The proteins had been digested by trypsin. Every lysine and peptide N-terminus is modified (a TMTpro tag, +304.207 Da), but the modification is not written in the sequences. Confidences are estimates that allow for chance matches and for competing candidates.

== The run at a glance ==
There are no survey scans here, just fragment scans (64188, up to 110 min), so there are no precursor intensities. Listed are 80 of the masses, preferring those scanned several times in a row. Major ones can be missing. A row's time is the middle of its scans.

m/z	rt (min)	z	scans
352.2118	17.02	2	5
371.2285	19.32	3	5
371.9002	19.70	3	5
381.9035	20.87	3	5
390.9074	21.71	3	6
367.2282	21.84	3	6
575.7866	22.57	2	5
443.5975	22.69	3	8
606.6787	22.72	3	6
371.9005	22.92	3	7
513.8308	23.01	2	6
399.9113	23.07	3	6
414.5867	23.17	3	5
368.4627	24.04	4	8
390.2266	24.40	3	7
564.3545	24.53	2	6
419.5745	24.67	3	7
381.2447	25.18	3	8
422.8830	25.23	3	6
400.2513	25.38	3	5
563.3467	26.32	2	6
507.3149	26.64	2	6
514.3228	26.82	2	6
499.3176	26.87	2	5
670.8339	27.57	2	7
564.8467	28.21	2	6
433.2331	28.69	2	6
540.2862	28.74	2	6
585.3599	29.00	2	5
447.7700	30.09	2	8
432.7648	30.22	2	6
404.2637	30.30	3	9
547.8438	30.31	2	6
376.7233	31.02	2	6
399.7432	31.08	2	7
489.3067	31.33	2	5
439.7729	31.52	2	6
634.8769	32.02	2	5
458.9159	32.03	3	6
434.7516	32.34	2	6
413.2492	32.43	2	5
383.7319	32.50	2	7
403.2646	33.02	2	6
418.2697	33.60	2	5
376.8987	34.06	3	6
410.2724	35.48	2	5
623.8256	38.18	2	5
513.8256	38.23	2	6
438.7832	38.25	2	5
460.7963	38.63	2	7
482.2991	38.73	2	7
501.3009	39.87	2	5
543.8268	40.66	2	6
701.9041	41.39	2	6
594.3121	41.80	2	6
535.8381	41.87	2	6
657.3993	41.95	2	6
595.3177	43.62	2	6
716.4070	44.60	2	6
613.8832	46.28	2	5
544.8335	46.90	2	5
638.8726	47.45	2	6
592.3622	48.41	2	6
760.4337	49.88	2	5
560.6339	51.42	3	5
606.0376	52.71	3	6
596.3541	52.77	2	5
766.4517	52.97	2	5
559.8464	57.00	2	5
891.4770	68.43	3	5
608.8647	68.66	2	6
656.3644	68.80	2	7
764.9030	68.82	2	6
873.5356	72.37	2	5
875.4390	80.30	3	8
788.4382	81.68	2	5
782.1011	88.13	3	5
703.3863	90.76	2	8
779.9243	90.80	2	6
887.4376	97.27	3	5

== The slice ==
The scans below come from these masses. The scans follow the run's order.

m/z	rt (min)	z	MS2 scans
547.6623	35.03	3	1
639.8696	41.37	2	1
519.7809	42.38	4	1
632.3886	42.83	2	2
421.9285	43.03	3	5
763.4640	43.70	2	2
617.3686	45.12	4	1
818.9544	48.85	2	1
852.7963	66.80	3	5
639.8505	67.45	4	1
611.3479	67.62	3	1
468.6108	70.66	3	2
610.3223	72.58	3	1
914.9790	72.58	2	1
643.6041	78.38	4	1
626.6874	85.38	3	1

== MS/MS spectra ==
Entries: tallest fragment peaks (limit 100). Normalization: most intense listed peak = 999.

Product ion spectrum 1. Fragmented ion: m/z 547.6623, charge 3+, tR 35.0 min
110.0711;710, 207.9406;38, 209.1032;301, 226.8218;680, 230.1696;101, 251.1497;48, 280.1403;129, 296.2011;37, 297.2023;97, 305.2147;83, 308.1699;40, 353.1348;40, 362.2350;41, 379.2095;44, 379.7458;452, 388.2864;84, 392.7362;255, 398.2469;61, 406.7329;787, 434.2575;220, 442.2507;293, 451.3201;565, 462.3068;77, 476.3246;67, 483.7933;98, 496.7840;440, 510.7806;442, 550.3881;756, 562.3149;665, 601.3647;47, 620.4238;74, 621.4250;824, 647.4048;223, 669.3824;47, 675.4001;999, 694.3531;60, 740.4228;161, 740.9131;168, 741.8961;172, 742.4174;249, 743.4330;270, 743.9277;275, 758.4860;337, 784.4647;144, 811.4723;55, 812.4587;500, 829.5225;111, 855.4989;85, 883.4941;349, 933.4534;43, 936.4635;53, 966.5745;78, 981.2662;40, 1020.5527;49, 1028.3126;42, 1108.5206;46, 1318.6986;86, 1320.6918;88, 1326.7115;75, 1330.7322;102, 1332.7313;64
Candidate peptides:
  EQIHAHAVK: 0.99
Peak assignments: 110.07 is immonium H, 209.10 is int HA, 251.15 is int IH, 280.14 is int AHA, 305.21 is intact tag, 308.17 is int HAV, 379.21 is int QIH, 379.75 is y(4)^2, 406.73 is b(4)^2, 434.26 is b(1), 442.25 is b(5)^2, 451.32 is y(1), 483.79 is y(6)^2, 510.78 is b(6)^2, 550.39 is y(2), 562.31 is b(2), 621.43 is y(3), 647.40 is a(3), 675.40 is b(3), 758.49 is y(4), 784.46 is a(4), 812.46 is b(4), 829.52 is y(5), 855.50 is a(5), 883.49 is b(5), 966.57 is y(6), 1020.55 is b(6)

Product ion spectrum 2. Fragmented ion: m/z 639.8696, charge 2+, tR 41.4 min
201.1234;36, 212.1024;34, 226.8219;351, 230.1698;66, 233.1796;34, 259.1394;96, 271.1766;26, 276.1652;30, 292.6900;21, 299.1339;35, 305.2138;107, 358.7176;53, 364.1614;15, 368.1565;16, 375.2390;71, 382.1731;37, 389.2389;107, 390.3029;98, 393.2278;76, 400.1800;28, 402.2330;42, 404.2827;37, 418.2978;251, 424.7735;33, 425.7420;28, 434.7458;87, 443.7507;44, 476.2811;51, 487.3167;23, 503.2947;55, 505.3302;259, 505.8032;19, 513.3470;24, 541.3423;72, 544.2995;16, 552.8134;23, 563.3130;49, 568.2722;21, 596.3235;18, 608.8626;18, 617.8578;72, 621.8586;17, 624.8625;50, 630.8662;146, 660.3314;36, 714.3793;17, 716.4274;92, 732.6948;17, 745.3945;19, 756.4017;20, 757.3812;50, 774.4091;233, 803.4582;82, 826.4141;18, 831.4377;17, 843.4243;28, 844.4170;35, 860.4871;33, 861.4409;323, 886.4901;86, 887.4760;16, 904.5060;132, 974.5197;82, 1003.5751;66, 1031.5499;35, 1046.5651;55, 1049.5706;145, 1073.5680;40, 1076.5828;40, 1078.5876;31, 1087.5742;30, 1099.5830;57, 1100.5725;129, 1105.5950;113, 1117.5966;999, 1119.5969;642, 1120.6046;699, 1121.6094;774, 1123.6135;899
Candidate peptides:
  LSPNSTVTR: 0.99
Peak assignments: 259.14 is y(2)-17, 276.17 is y(2), 299.13 is int SPN, 305.21 is intact tag, 375.24 is y(3), 390.30 is a(1), 400.18 is int PNST, 418.30 is b(1), 476.28 is y(4), 487.32 is b(2)-18, 505.33 is b(2), 563.31 is y(5), 630.87 is p-18^2, 660.33 is y(6)-17, 716.43 is b(4), 756.40 is y(7)-18, 757.38 is y(7)-17, 774.41 is y(7), 803.46 is b(5), 843.42 is y(8)-18, 844.42 is y(8)-17, 861.44 is y(8), 886.49 is b(6)-18, 887.48 is b(6)-17, 904.51 is b(6), 1003.58 is b(7)

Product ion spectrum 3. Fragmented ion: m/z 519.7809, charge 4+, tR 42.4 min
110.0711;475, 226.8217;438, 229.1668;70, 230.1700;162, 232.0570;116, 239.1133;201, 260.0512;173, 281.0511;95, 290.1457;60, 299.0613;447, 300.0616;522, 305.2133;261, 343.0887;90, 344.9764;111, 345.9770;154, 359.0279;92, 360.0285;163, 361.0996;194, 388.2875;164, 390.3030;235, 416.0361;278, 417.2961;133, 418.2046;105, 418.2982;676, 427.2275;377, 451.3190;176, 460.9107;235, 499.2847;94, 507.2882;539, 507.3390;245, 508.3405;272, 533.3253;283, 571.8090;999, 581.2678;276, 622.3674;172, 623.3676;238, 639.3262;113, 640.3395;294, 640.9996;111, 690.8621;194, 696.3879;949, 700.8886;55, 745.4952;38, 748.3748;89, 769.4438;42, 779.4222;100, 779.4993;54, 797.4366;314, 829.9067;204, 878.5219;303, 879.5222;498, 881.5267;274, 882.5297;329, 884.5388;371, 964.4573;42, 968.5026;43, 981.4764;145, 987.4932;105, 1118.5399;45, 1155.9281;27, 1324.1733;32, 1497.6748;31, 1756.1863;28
Candidate peptides:
  IYDTHEKYQDR: 0.99
Peak assignments: 110.07 is immonium H, 239.11 is int TH, 290.15 is y(2), 305.21 is intact tag, 390.30 is a(1), 418.20 is y(3), 418.30 is b(1), 427.23 is y(7)^3, 460.91 is y(8)^3, 499.28 is b(7)^3, 507.29 is y(5)^2, 571.81 is y(6)^2, 581.27 is y(4), 640.34 is y(7)^2, 690.86 is y(8)^2, 696.39 is b(3), 748.37 is y(9)^2, 769.44 is a(4), 779.42 is b(4)-18, 797.44 is b(4), 829.91 is y(10)^2

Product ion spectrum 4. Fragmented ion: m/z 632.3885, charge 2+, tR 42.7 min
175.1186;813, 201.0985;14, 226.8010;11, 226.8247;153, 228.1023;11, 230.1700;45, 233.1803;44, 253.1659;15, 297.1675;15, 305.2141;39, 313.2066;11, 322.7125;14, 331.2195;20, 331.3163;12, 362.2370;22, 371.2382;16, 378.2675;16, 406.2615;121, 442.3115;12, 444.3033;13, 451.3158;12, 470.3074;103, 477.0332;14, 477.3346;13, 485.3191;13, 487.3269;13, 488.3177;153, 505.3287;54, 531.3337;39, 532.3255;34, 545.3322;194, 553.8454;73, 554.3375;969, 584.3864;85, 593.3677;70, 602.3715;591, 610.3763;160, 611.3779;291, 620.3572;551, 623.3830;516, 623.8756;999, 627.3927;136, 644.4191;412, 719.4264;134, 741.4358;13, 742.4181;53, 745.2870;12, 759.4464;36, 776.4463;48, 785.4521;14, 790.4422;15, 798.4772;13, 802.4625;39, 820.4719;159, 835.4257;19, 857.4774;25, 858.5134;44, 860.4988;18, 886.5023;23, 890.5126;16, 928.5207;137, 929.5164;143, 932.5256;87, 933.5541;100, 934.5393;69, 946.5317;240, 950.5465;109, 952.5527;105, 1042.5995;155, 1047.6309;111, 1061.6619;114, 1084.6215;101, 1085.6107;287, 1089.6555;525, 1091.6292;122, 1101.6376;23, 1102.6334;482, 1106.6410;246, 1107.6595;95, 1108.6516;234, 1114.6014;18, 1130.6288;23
Candidate peptides:
  TVDVTIRR: 0.99
Peak assignments: 175.12 is y(1), 305.21 is intact tag, 313.21 is y(2)-18, 322.71 is y(5)^2, 331.22 is y(2), 371.24 is int TIR, 378.27 is a(1), 406.26 is b(1), 444.30 is y(3), 470.31 is int VTIR, 477.33 is a(2), 505.33 is b(2), 545.33 is b(7)^2, 620.36 is b(3), 623.38 is p-18^2, 623.88 is p-17^2, 627.39 is y(5)-17, 644.42 is y(5), 719.43 is b(4), 741.44 is y(6)-18, 742.42 is y(6)-17, 759.45 is y(6), 802.46 is b(5)-18, 820.47 is b(5), 858.51 is y(7), 933.55 is b(6), 1061.66 is a(7), 1089.66 is b(7)

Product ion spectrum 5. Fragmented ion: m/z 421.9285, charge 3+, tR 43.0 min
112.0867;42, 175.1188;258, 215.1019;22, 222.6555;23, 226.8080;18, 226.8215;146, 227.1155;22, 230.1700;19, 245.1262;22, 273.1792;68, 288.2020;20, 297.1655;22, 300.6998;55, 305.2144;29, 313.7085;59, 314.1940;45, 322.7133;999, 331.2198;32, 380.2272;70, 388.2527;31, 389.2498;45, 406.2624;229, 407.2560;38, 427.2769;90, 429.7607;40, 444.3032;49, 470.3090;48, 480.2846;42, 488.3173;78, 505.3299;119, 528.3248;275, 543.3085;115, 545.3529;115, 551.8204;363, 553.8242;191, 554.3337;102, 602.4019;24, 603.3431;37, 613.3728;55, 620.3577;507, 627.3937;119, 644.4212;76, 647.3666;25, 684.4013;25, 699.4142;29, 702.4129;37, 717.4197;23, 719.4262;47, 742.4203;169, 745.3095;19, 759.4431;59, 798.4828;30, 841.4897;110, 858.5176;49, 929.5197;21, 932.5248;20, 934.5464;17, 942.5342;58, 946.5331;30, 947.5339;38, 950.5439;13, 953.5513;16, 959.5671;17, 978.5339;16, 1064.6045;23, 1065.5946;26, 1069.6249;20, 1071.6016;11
The same neutral mass as scan 4, in a different charge state and at about the same time. The peaks in common include that scan's b(4), y(1), y(2), y(3), y(5), y(5)^2, y(6) and y(7).
Candidate peptides:
  TVDVTIRR: 0.99
Peak assignments: 112.09 is immonium R-17, 175.12 is y(1), 215.10 is int VD, 222.66 is y(3)^2, 273.18 is y(4)^2, 305.21 is intact tag, 313.71 is y(5)-18^2, 314.19 is y(2)-17, 322.71 is y(5)^2, 331.22 is y(2), 380.23 is y(6)^2, 406.26 is b(1), 427.28 is y(3)-17, 429.76 is y(7)^2, 444.30 is y(3), 470.31 is int VTIR, 505.33 is b(2), 528.32 is y(4)-17, 545.35 is y(4), 620.36 is b(3), 627.39 is y(5)-17, 644.42 is y(5), 719.43 is b(4), 742.42 is y(6)-17, 759.44 is y(6), 841.49 is y(7)-17, 858.52 is y(7)

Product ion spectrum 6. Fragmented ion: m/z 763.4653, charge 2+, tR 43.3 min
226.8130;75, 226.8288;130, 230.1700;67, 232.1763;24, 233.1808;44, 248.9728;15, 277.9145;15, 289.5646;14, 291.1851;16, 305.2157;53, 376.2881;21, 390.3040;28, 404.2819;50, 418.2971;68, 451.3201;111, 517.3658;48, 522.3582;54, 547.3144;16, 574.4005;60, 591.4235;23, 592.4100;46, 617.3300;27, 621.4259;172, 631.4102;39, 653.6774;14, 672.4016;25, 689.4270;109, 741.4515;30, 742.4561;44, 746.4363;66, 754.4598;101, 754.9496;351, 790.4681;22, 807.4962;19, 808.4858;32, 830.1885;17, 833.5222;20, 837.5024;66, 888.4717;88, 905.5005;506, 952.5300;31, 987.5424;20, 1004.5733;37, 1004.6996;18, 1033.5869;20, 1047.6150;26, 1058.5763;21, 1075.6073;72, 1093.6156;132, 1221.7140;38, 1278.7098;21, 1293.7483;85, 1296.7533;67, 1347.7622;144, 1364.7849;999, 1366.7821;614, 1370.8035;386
Candidate peptides:
  IRDTDVAK: 0.99
Peak assignments: 305.22 is intact tag, 390.30 is a(1), 418.30 is b(1), 451.32 is y(1), 522.36 is y(2), 574.40 is b(2), 621.43 is y(3), 672.40 is b(3)-17, 689.43 is b(3), 754.46 is p-18^2, 754.95 is p-17^2, 790.47 is b(4), 837.50 is y(5), 888.47 is b(5)-17, 905.50 is b(5), 952.53 is y(6), 987.54 is b(6)-17, 1004.57 is b(6), 1047.62 is a(7), 1058.58 is b(7)-17, 1075.61 is b(7)

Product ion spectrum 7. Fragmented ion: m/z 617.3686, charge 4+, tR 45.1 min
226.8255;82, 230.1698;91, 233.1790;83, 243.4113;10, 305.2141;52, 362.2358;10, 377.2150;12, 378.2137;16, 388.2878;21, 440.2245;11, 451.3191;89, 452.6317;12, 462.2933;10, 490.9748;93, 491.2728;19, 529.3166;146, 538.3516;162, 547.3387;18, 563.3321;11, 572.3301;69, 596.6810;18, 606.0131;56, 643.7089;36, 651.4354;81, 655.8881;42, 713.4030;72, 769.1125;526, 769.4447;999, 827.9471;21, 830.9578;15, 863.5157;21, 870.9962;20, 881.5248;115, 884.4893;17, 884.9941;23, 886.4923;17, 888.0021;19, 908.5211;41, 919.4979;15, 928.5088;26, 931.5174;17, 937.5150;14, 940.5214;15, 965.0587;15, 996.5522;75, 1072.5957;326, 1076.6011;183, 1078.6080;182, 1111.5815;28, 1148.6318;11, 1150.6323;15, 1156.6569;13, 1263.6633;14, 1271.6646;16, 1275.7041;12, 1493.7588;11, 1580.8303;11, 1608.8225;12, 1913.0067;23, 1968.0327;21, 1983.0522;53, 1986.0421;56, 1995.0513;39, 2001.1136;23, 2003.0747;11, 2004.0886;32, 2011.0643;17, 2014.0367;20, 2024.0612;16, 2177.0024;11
Candidate peptides:
  GEKKDDETLSK: 0.99
Peak assignments: 305.21 is intact tag, 362.24 is b(1), 451.32 is y(1), 452.63 is b(4)^3, 462.29 is b(3)^2, 490.97 is b(5)^3, 491.27 is b(2), 529.32 is b(6)^3, 538.35 is y(2), 572.33 is b(7)^3, 606.01 is b(8)^3, 643.71 is b(9)^3, 651.44 is y(3), 863.52 is y(5)-18, 881.52 is y(5), 908.52 is b(8)^2, 965.06 is b(9)^2, 996.55 is y(6), 1111.58 is y(7)

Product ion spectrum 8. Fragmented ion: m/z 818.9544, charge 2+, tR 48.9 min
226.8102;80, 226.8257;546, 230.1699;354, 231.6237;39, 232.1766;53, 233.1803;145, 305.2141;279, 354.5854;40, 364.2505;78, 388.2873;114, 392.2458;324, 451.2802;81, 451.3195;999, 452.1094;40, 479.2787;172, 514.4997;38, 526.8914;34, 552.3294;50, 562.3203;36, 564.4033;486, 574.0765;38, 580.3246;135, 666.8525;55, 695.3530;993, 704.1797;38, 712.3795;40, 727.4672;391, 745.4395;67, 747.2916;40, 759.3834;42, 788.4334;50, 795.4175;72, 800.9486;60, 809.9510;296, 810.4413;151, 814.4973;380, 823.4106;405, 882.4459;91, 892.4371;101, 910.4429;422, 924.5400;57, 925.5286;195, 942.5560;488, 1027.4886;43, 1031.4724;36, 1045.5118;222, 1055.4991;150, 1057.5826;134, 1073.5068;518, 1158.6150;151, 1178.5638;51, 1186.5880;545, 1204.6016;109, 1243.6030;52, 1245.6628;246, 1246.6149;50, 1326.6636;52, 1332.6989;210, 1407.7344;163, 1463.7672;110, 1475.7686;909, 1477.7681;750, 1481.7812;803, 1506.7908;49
Candidate peptides:
  SSTDQSYLK: 0.99
Peak assignments: 305.21 is intact tag, 364.25 is a(1), 392.25 is b(1), 451.28 is a(2), 451.32 is y(1), 479.28 is b(2), 552.33 is a(3), 562.32 is b(3)-18, 564.40 is y(2), 580.32 is b(3), 695.35 is b(4), 727.47 is y(3), 795.42 is a(5), 809.95 is p-18^2, 810.44 is p-17^2, 814.50 is y(4), 823.41 is b(5), 882.45 is a(6), 892.44 is b(6)-18, 910.44 is b(6), 924.54 is y(5)-18, 925.53 is y(5)-17, 942.56 is y(5), 1045.51 is a(7), 1055.50 is b(7)-18, 1057.58 is y(6), 1073.51 is b(7), 1186.59 is b(8), 1245.66 is y(8)

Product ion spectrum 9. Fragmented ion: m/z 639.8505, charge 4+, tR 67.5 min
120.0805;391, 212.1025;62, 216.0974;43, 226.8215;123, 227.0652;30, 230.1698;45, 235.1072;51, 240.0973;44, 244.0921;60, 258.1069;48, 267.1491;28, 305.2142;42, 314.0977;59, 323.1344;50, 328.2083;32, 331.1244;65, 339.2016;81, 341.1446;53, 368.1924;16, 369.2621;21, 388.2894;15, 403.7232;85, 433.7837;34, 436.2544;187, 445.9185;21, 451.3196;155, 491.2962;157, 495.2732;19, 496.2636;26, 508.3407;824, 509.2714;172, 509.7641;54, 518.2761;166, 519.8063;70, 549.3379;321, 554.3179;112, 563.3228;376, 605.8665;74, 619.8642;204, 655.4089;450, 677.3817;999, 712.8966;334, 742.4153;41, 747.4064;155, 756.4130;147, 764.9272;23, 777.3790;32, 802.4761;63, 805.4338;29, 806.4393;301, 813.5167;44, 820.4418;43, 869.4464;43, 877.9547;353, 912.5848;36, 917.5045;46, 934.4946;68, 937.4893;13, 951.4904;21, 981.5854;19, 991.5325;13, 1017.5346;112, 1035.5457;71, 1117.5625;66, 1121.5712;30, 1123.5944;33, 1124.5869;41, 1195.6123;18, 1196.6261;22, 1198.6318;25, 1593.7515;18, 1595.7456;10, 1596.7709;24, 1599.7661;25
Candidate peptides:
  KEDGSIDASQDFFGK: 0.99
Peak assignments: 120.08 is immonium F, 216.10 is int SQ, 244.09 is int QD, 305.21 is intact tag, 328.21 is y(3)^2, 331.12 is int SQD, 369.26 is b(1)^2, 433.78 is b(2)^2, 451.32 is y(1), 491.30 is b(3)^2, 508.34 is y(2), 519.81 is b(4)^2, 554.32 is b(5)-18^2, 563.32 is b(5)^2, 619.86 is b(6)^2, 655.41 is y(3), 677.38 is b(7)^2, 712.90 is b(8)^2, 747.41 is b(9)-18^2, 756.41 is b(9)^2, 802.48 is y(4), 820.44 is b(10)^2, 869.45 is b(11)-17^2, 877.95 is b(11)^2, 917.50 is y(5), 951.49 is b(12)^2, 981.59 is b(3)

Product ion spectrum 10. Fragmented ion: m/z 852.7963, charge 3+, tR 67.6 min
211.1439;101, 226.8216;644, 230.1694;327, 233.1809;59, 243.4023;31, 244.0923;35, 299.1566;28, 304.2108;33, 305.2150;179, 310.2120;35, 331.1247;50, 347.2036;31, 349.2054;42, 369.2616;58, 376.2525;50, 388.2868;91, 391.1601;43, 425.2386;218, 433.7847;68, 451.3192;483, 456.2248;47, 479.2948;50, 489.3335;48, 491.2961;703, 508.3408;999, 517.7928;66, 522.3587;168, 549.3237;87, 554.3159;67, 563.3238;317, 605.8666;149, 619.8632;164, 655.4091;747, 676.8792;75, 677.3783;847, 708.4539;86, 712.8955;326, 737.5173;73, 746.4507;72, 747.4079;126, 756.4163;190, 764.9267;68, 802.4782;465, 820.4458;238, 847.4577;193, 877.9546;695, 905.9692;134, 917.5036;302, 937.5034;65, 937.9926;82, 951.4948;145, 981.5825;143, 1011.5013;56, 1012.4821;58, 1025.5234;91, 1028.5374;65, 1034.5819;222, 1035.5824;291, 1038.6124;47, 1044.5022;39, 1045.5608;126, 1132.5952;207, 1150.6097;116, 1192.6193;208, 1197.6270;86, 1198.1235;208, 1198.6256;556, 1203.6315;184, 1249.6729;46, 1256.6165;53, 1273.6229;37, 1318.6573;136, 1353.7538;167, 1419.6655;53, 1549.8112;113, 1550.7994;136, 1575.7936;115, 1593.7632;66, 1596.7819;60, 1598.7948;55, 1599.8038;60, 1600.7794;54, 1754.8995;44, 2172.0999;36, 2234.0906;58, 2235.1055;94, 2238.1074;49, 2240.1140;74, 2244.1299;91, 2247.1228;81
The same neutral mass as scan 9, in a different charge state and at about the same time. Recurring here: scan 9's b(10)^2, b(11)^2, b(12)^2, y(1), y(2), y(3), y(4) and y(5).
Candidate peptides:
  KEDGSIDASQDFFGK: 0.99
Peak assignments: 244.09 is int QD, 305.22 is intact tag, 331.12 is int SQD, 369.26 is b(1)^2, 391.16 is int QDF, 433.78 is b(2)^2, 451.32 is y(1), 491.30 is b(3)^2, 508.34 is y(2), 554.32 is b(5)-18^2, 563.32 is b(5)^2, 619.86 is b(6)^2, 655.41 is y(3), 677.38 is b(7)^2, 712.90 is b(8)^2, 737.52 is b(1), 747.41 is b(9)-18^2, 756.42 is b(9)^2, 802.48 is y(4), 820.45 is b(10)^2, 877.95 is b(11)^2, 917.50 is y(5), 951.49 is b(12)^2, 981.58 is b(3), 1028.54 is y(6)-17, 1038.61 is b(4), 1045.56 is y(6), 1132.60 is y(7), 1203.63 is y(8), 1318.66 is y(9), 1353.75 is b(7), 1575.79 is y(12), 1754.90 is b(11)

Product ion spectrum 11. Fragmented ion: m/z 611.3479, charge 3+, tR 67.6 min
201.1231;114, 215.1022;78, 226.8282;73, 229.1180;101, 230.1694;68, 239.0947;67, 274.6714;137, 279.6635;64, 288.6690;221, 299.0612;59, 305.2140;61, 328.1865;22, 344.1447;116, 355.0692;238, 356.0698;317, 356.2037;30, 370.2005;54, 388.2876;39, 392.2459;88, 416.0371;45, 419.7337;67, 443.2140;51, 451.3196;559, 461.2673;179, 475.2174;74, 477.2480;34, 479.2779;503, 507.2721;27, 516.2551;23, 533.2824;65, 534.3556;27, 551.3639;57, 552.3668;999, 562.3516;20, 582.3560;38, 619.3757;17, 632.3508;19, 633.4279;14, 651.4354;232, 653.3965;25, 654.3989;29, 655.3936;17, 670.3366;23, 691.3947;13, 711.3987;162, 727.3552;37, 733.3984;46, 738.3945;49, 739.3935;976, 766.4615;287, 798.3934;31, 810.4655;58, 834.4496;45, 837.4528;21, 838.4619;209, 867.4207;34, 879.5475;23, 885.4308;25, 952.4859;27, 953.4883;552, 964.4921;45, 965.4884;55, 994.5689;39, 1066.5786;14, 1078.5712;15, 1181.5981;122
Candidate peptides:
  SSPYVDLDVTK: 0.99
Peak assignments: 201.12 is int VT, 215.10 is int VD, 229.12 is int DL, 305.21 is intact tag, 328.19 is int VDL, 344.14 is int DLD, 392.25 is b(1), 443.21 is int VDLD, 451.32 is y(1), 461.27 is b(2)-18, 475.22 is int PYVD, 479.28 is b(2), 534.36 is y(2)-18, 552.37 is y(2), 633.43 is y(3)-18, 651.44 is y(3), 711.40 is a(4), 739.39 is b(4), 766.46 is y(4), 810.47 is a(5), 838.46 is b(5), 879.55 is y(5), 953.49 is b(6), 994.57 is y(6), 1066.58 is b(7), 1181.60 is b(8)

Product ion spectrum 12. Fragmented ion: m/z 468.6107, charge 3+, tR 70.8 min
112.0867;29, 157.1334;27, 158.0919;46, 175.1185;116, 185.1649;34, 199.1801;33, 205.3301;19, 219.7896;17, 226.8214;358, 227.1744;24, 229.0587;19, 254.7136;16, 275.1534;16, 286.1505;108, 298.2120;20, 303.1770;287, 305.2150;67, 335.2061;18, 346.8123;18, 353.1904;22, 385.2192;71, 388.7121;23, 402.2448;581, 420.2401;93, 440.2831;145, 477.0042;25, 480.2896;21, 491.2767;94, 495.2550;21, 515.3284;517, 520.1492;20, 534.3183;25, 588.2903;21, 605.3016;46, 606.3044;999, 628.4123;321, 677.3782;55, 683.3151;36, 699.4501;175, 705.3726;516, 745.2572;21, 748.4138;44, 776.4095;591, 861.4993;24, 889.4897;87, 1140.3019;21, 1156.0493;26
Candidate peptides:
  DADVALLVGAR: 0.99
Peak assignments: 112.09 is immonium R-17, 158.09 is y(1)-17, 175.12 is y(1), 199.18 is int LL-28, 227.17 is int LL, 286.15 is y(3)-17, 298.21 is int ALL, 303.18 is y(3), 305.22 is intact tag, 385.22 is y(4)-17, 402.24 is y(4), 420.24 is b(1), 491.28 is b(2), 515.33 is y(5), 588.29 is b(3)-18, 606.30 is b(3), 628.41 is y(6), 677.38 is a(4), 699.45 is y(7), 705.37 is b(4), 748.41 is a(5), 776.41 is b(5), 861.50 is a(6), 889.49 is b(6)

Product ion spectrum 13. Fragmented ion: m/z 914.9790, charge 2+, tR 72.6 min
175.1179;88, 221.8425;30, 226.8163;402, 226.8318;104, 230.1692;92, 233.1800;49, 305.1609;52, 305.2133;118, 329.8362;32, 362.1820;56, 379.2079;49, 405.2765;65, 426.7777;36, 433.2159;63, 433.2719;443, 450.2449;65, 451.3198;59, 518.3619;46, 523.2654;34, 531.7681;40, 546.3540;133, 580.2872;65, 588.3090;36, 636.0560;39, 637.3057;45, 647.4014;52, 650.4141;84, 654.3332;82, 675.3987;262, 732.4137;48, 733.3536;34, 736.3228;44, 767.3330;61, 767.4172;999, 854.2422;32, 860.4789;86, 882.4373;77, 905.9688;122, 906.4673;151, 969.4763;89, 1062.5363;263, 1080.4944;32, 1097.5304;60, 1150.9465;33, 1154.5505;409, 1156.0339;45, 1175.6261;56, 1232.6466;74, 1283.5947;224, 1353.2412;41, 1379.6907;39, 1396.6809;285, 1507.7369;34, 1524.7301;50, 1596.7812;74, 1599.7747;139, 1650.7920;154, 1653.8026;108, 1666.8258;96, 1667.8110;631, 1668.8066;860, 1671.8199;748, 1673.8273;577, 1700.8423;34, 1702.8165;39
Candidate peptides:
  QLEGQSDLGFAGFR: 0.99
Peak assignments: 175.12 is y(1), 305.16 is y(2)-17, 305.21 is intact tag, 362.18 is y(3)-17, 379.21 is y(3), 405.28 is a(1), 433.22 is y(4)-17, 433.27 is b(1), 450.24 is y(4), 518.36 is a(2), 546.35 is b(2), 580.29 is y(5)-17, 637.31 is y(6)-17, 647.40 is a(3), 654.33 is y(6), 675.40 is b(3), 732.41 is b(4), 767.42 is y(7), 860.48 is b(5), 882.44 is y(8), 905.97 is p-18^2, 906.47 is p-17^2, 969.48 is y(9), 1062.54 is b(7), 1080.49 is y(10)-17, 1097.53 is y(10), 1154.55 is y(11), 1175.63 is b(8), 1232.65 is b(9), 1283.59 is y(12), 1379.69 is b(10), 1396.68 is y(13)

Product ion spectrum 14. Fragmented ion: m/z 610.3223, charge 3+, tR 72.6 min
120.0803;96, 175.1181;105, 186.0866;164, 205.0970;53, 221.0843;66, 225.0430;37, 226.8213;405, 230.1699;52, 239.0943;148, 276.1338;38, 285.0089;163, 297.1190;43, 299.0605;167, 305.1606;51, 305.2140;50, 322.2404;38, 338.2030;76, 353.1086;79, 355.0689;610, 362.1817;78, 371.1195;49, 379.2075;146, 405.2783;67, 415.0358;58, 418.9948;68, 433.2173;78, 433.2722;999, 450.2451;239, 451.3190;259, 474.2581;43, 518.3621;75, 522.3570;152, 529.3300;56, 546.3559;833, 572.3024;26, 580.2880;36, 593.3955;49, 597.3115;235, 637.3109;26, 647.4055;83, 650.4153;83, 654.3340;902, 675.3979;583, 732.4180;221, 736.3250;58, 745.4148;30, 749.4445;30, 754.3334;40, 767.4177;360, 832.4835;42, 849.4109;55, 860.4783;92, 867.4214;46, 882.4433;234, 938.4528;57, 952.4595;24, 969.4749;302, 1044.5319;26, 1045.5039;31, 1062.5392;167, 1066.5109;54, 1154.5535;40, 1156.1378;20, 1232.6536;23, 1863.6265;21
Same neutral mass as scan 13, at another charge and at about the same time. Recurring here: scan 13's y(1), y(3), y(4), y(6), y(7), y(8), y(9) and y(11).
Candidate peptides:
  QLEGQSDLGFAGFR: 0.99
Peak assignments: 120.08 is immonium F, 175.12 is y(1), 186.09 is int GQ, 205.10 is int GF, 276.13 is int GFA, 305.16 is y(2)-17, 305.21 is intact tag, 362.18 is y(3)-17, 379.21 is y(3), 405.28 is a(1), 433.22 is y(4)-17, 433.27 is b(1), 450.25 is y(4), 518.36 is a(2), 529.33 is b(2)-17, 546.36 is b(2), 580.29 is y(5)-17, 597.31 is y(5), 637.31 is y(6)-17, 647.41 is a(3), 654.33 is y(6), 675.40 is b(3), 732.42 is b(4), 767.42 is y(7), 832.48 is a(5), 860.48 is b(5), 882.44 is y(8), 969.47 is y(9), 1044.53 is b(7)-18, 1045.50 is b(7)-17, 1062.54 is b(7), 1154.55 is y(11)

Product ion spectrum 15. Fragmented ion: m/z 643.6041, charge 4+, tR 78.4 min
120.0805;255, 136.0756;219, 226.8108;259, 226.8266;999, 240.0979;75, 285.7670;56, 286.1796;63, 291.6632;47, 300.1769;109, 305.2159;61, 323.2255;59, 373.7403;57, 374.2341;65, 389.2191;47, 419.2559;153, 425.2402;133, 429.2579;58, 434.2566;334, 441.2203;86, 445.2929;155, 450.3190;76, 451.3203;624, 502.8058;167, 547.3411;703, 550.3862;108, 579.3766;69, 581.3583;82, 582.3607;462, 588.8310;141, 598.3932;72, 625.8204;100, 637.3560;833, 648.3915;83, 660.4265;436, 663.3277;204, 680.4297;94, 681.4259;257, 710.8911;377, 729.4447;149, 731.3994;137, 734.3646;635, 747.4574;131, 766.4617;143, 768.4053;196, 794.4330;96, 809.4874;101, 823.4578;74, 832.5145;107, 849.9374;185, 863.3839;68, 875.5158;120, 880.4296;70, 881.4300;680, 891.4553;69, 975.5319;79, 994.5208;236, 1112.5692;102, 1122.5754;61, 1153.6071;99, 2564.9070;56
Candidate peptides: unidentified

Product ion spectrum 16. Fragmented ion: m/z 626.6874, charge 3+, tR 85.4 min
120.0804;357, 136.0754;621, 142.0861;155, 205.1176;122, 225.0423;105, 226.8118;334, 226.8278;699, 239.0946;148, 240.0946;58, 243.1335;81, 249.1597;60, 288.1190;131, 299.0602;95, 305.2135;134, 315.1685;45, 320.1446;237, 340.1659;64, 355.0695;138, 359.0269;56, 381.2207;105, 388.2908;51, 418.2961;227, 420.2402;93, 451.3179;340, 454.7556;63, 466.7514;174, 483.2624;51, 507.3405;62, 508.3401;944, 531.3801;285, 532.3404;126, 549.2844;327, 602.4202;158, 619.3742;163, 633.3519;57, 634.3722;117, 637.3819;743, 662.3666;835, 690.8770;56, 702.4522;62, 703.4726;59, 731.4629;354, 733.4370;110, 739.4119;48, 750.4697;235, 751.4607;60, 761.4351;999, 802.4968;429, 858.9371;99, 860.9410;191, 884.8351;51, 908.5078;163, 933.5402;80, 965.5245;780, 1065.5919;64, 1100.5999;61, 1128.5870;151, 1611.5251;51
Candidate peptides:
  DELVFGYLEGK: 0.99
Peak assignments: 120.08 is immonium F, 136.08 is immonium Y, 243.13 is int EL, 305.21 is intact tag, 420.24 is b(1), 451.32 is y(1), 508.34 is y(2), 549.28 is b(2), 619.37 is y(3)-18, 634.37 is a(3), 637.38 is y(3), 662.37 is b(3), 733.44 is y(4)-17, 750.47 is y(4), 761.44 is b(4), 908.51 is b(5), 965.52 is b(6), 1100.60 is y(7)-17, 1128.59 is b(7)

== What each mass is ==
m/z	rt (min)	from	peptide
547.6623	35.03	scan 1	EQIHAHAVK
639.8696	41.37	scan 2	LSPNSTVTR
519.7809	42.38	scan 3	IYDTHEKYQDR
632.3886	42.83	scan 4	TVDVTIRR
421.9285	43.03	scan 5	TVDVTIRR
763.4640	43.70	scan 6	IRDTDVAK
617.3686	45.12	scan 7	GEKKDDETLSK
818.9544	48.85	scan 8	SSTDQSYLK
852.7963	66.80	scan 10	KEDGSIDASQDFFGK
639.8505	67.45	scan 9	KEDGSIDASQDFFGK
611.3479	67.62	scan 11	SSPYVDLDVTK
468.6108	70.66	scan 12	DADVALLVGAR
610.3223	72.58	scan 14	QLEGQSDLGFAGFR
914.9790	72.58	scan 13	QLEGQSDLGFAGFR
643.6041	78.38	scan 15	unassigned
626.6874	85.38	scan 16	DELVFGYLEGK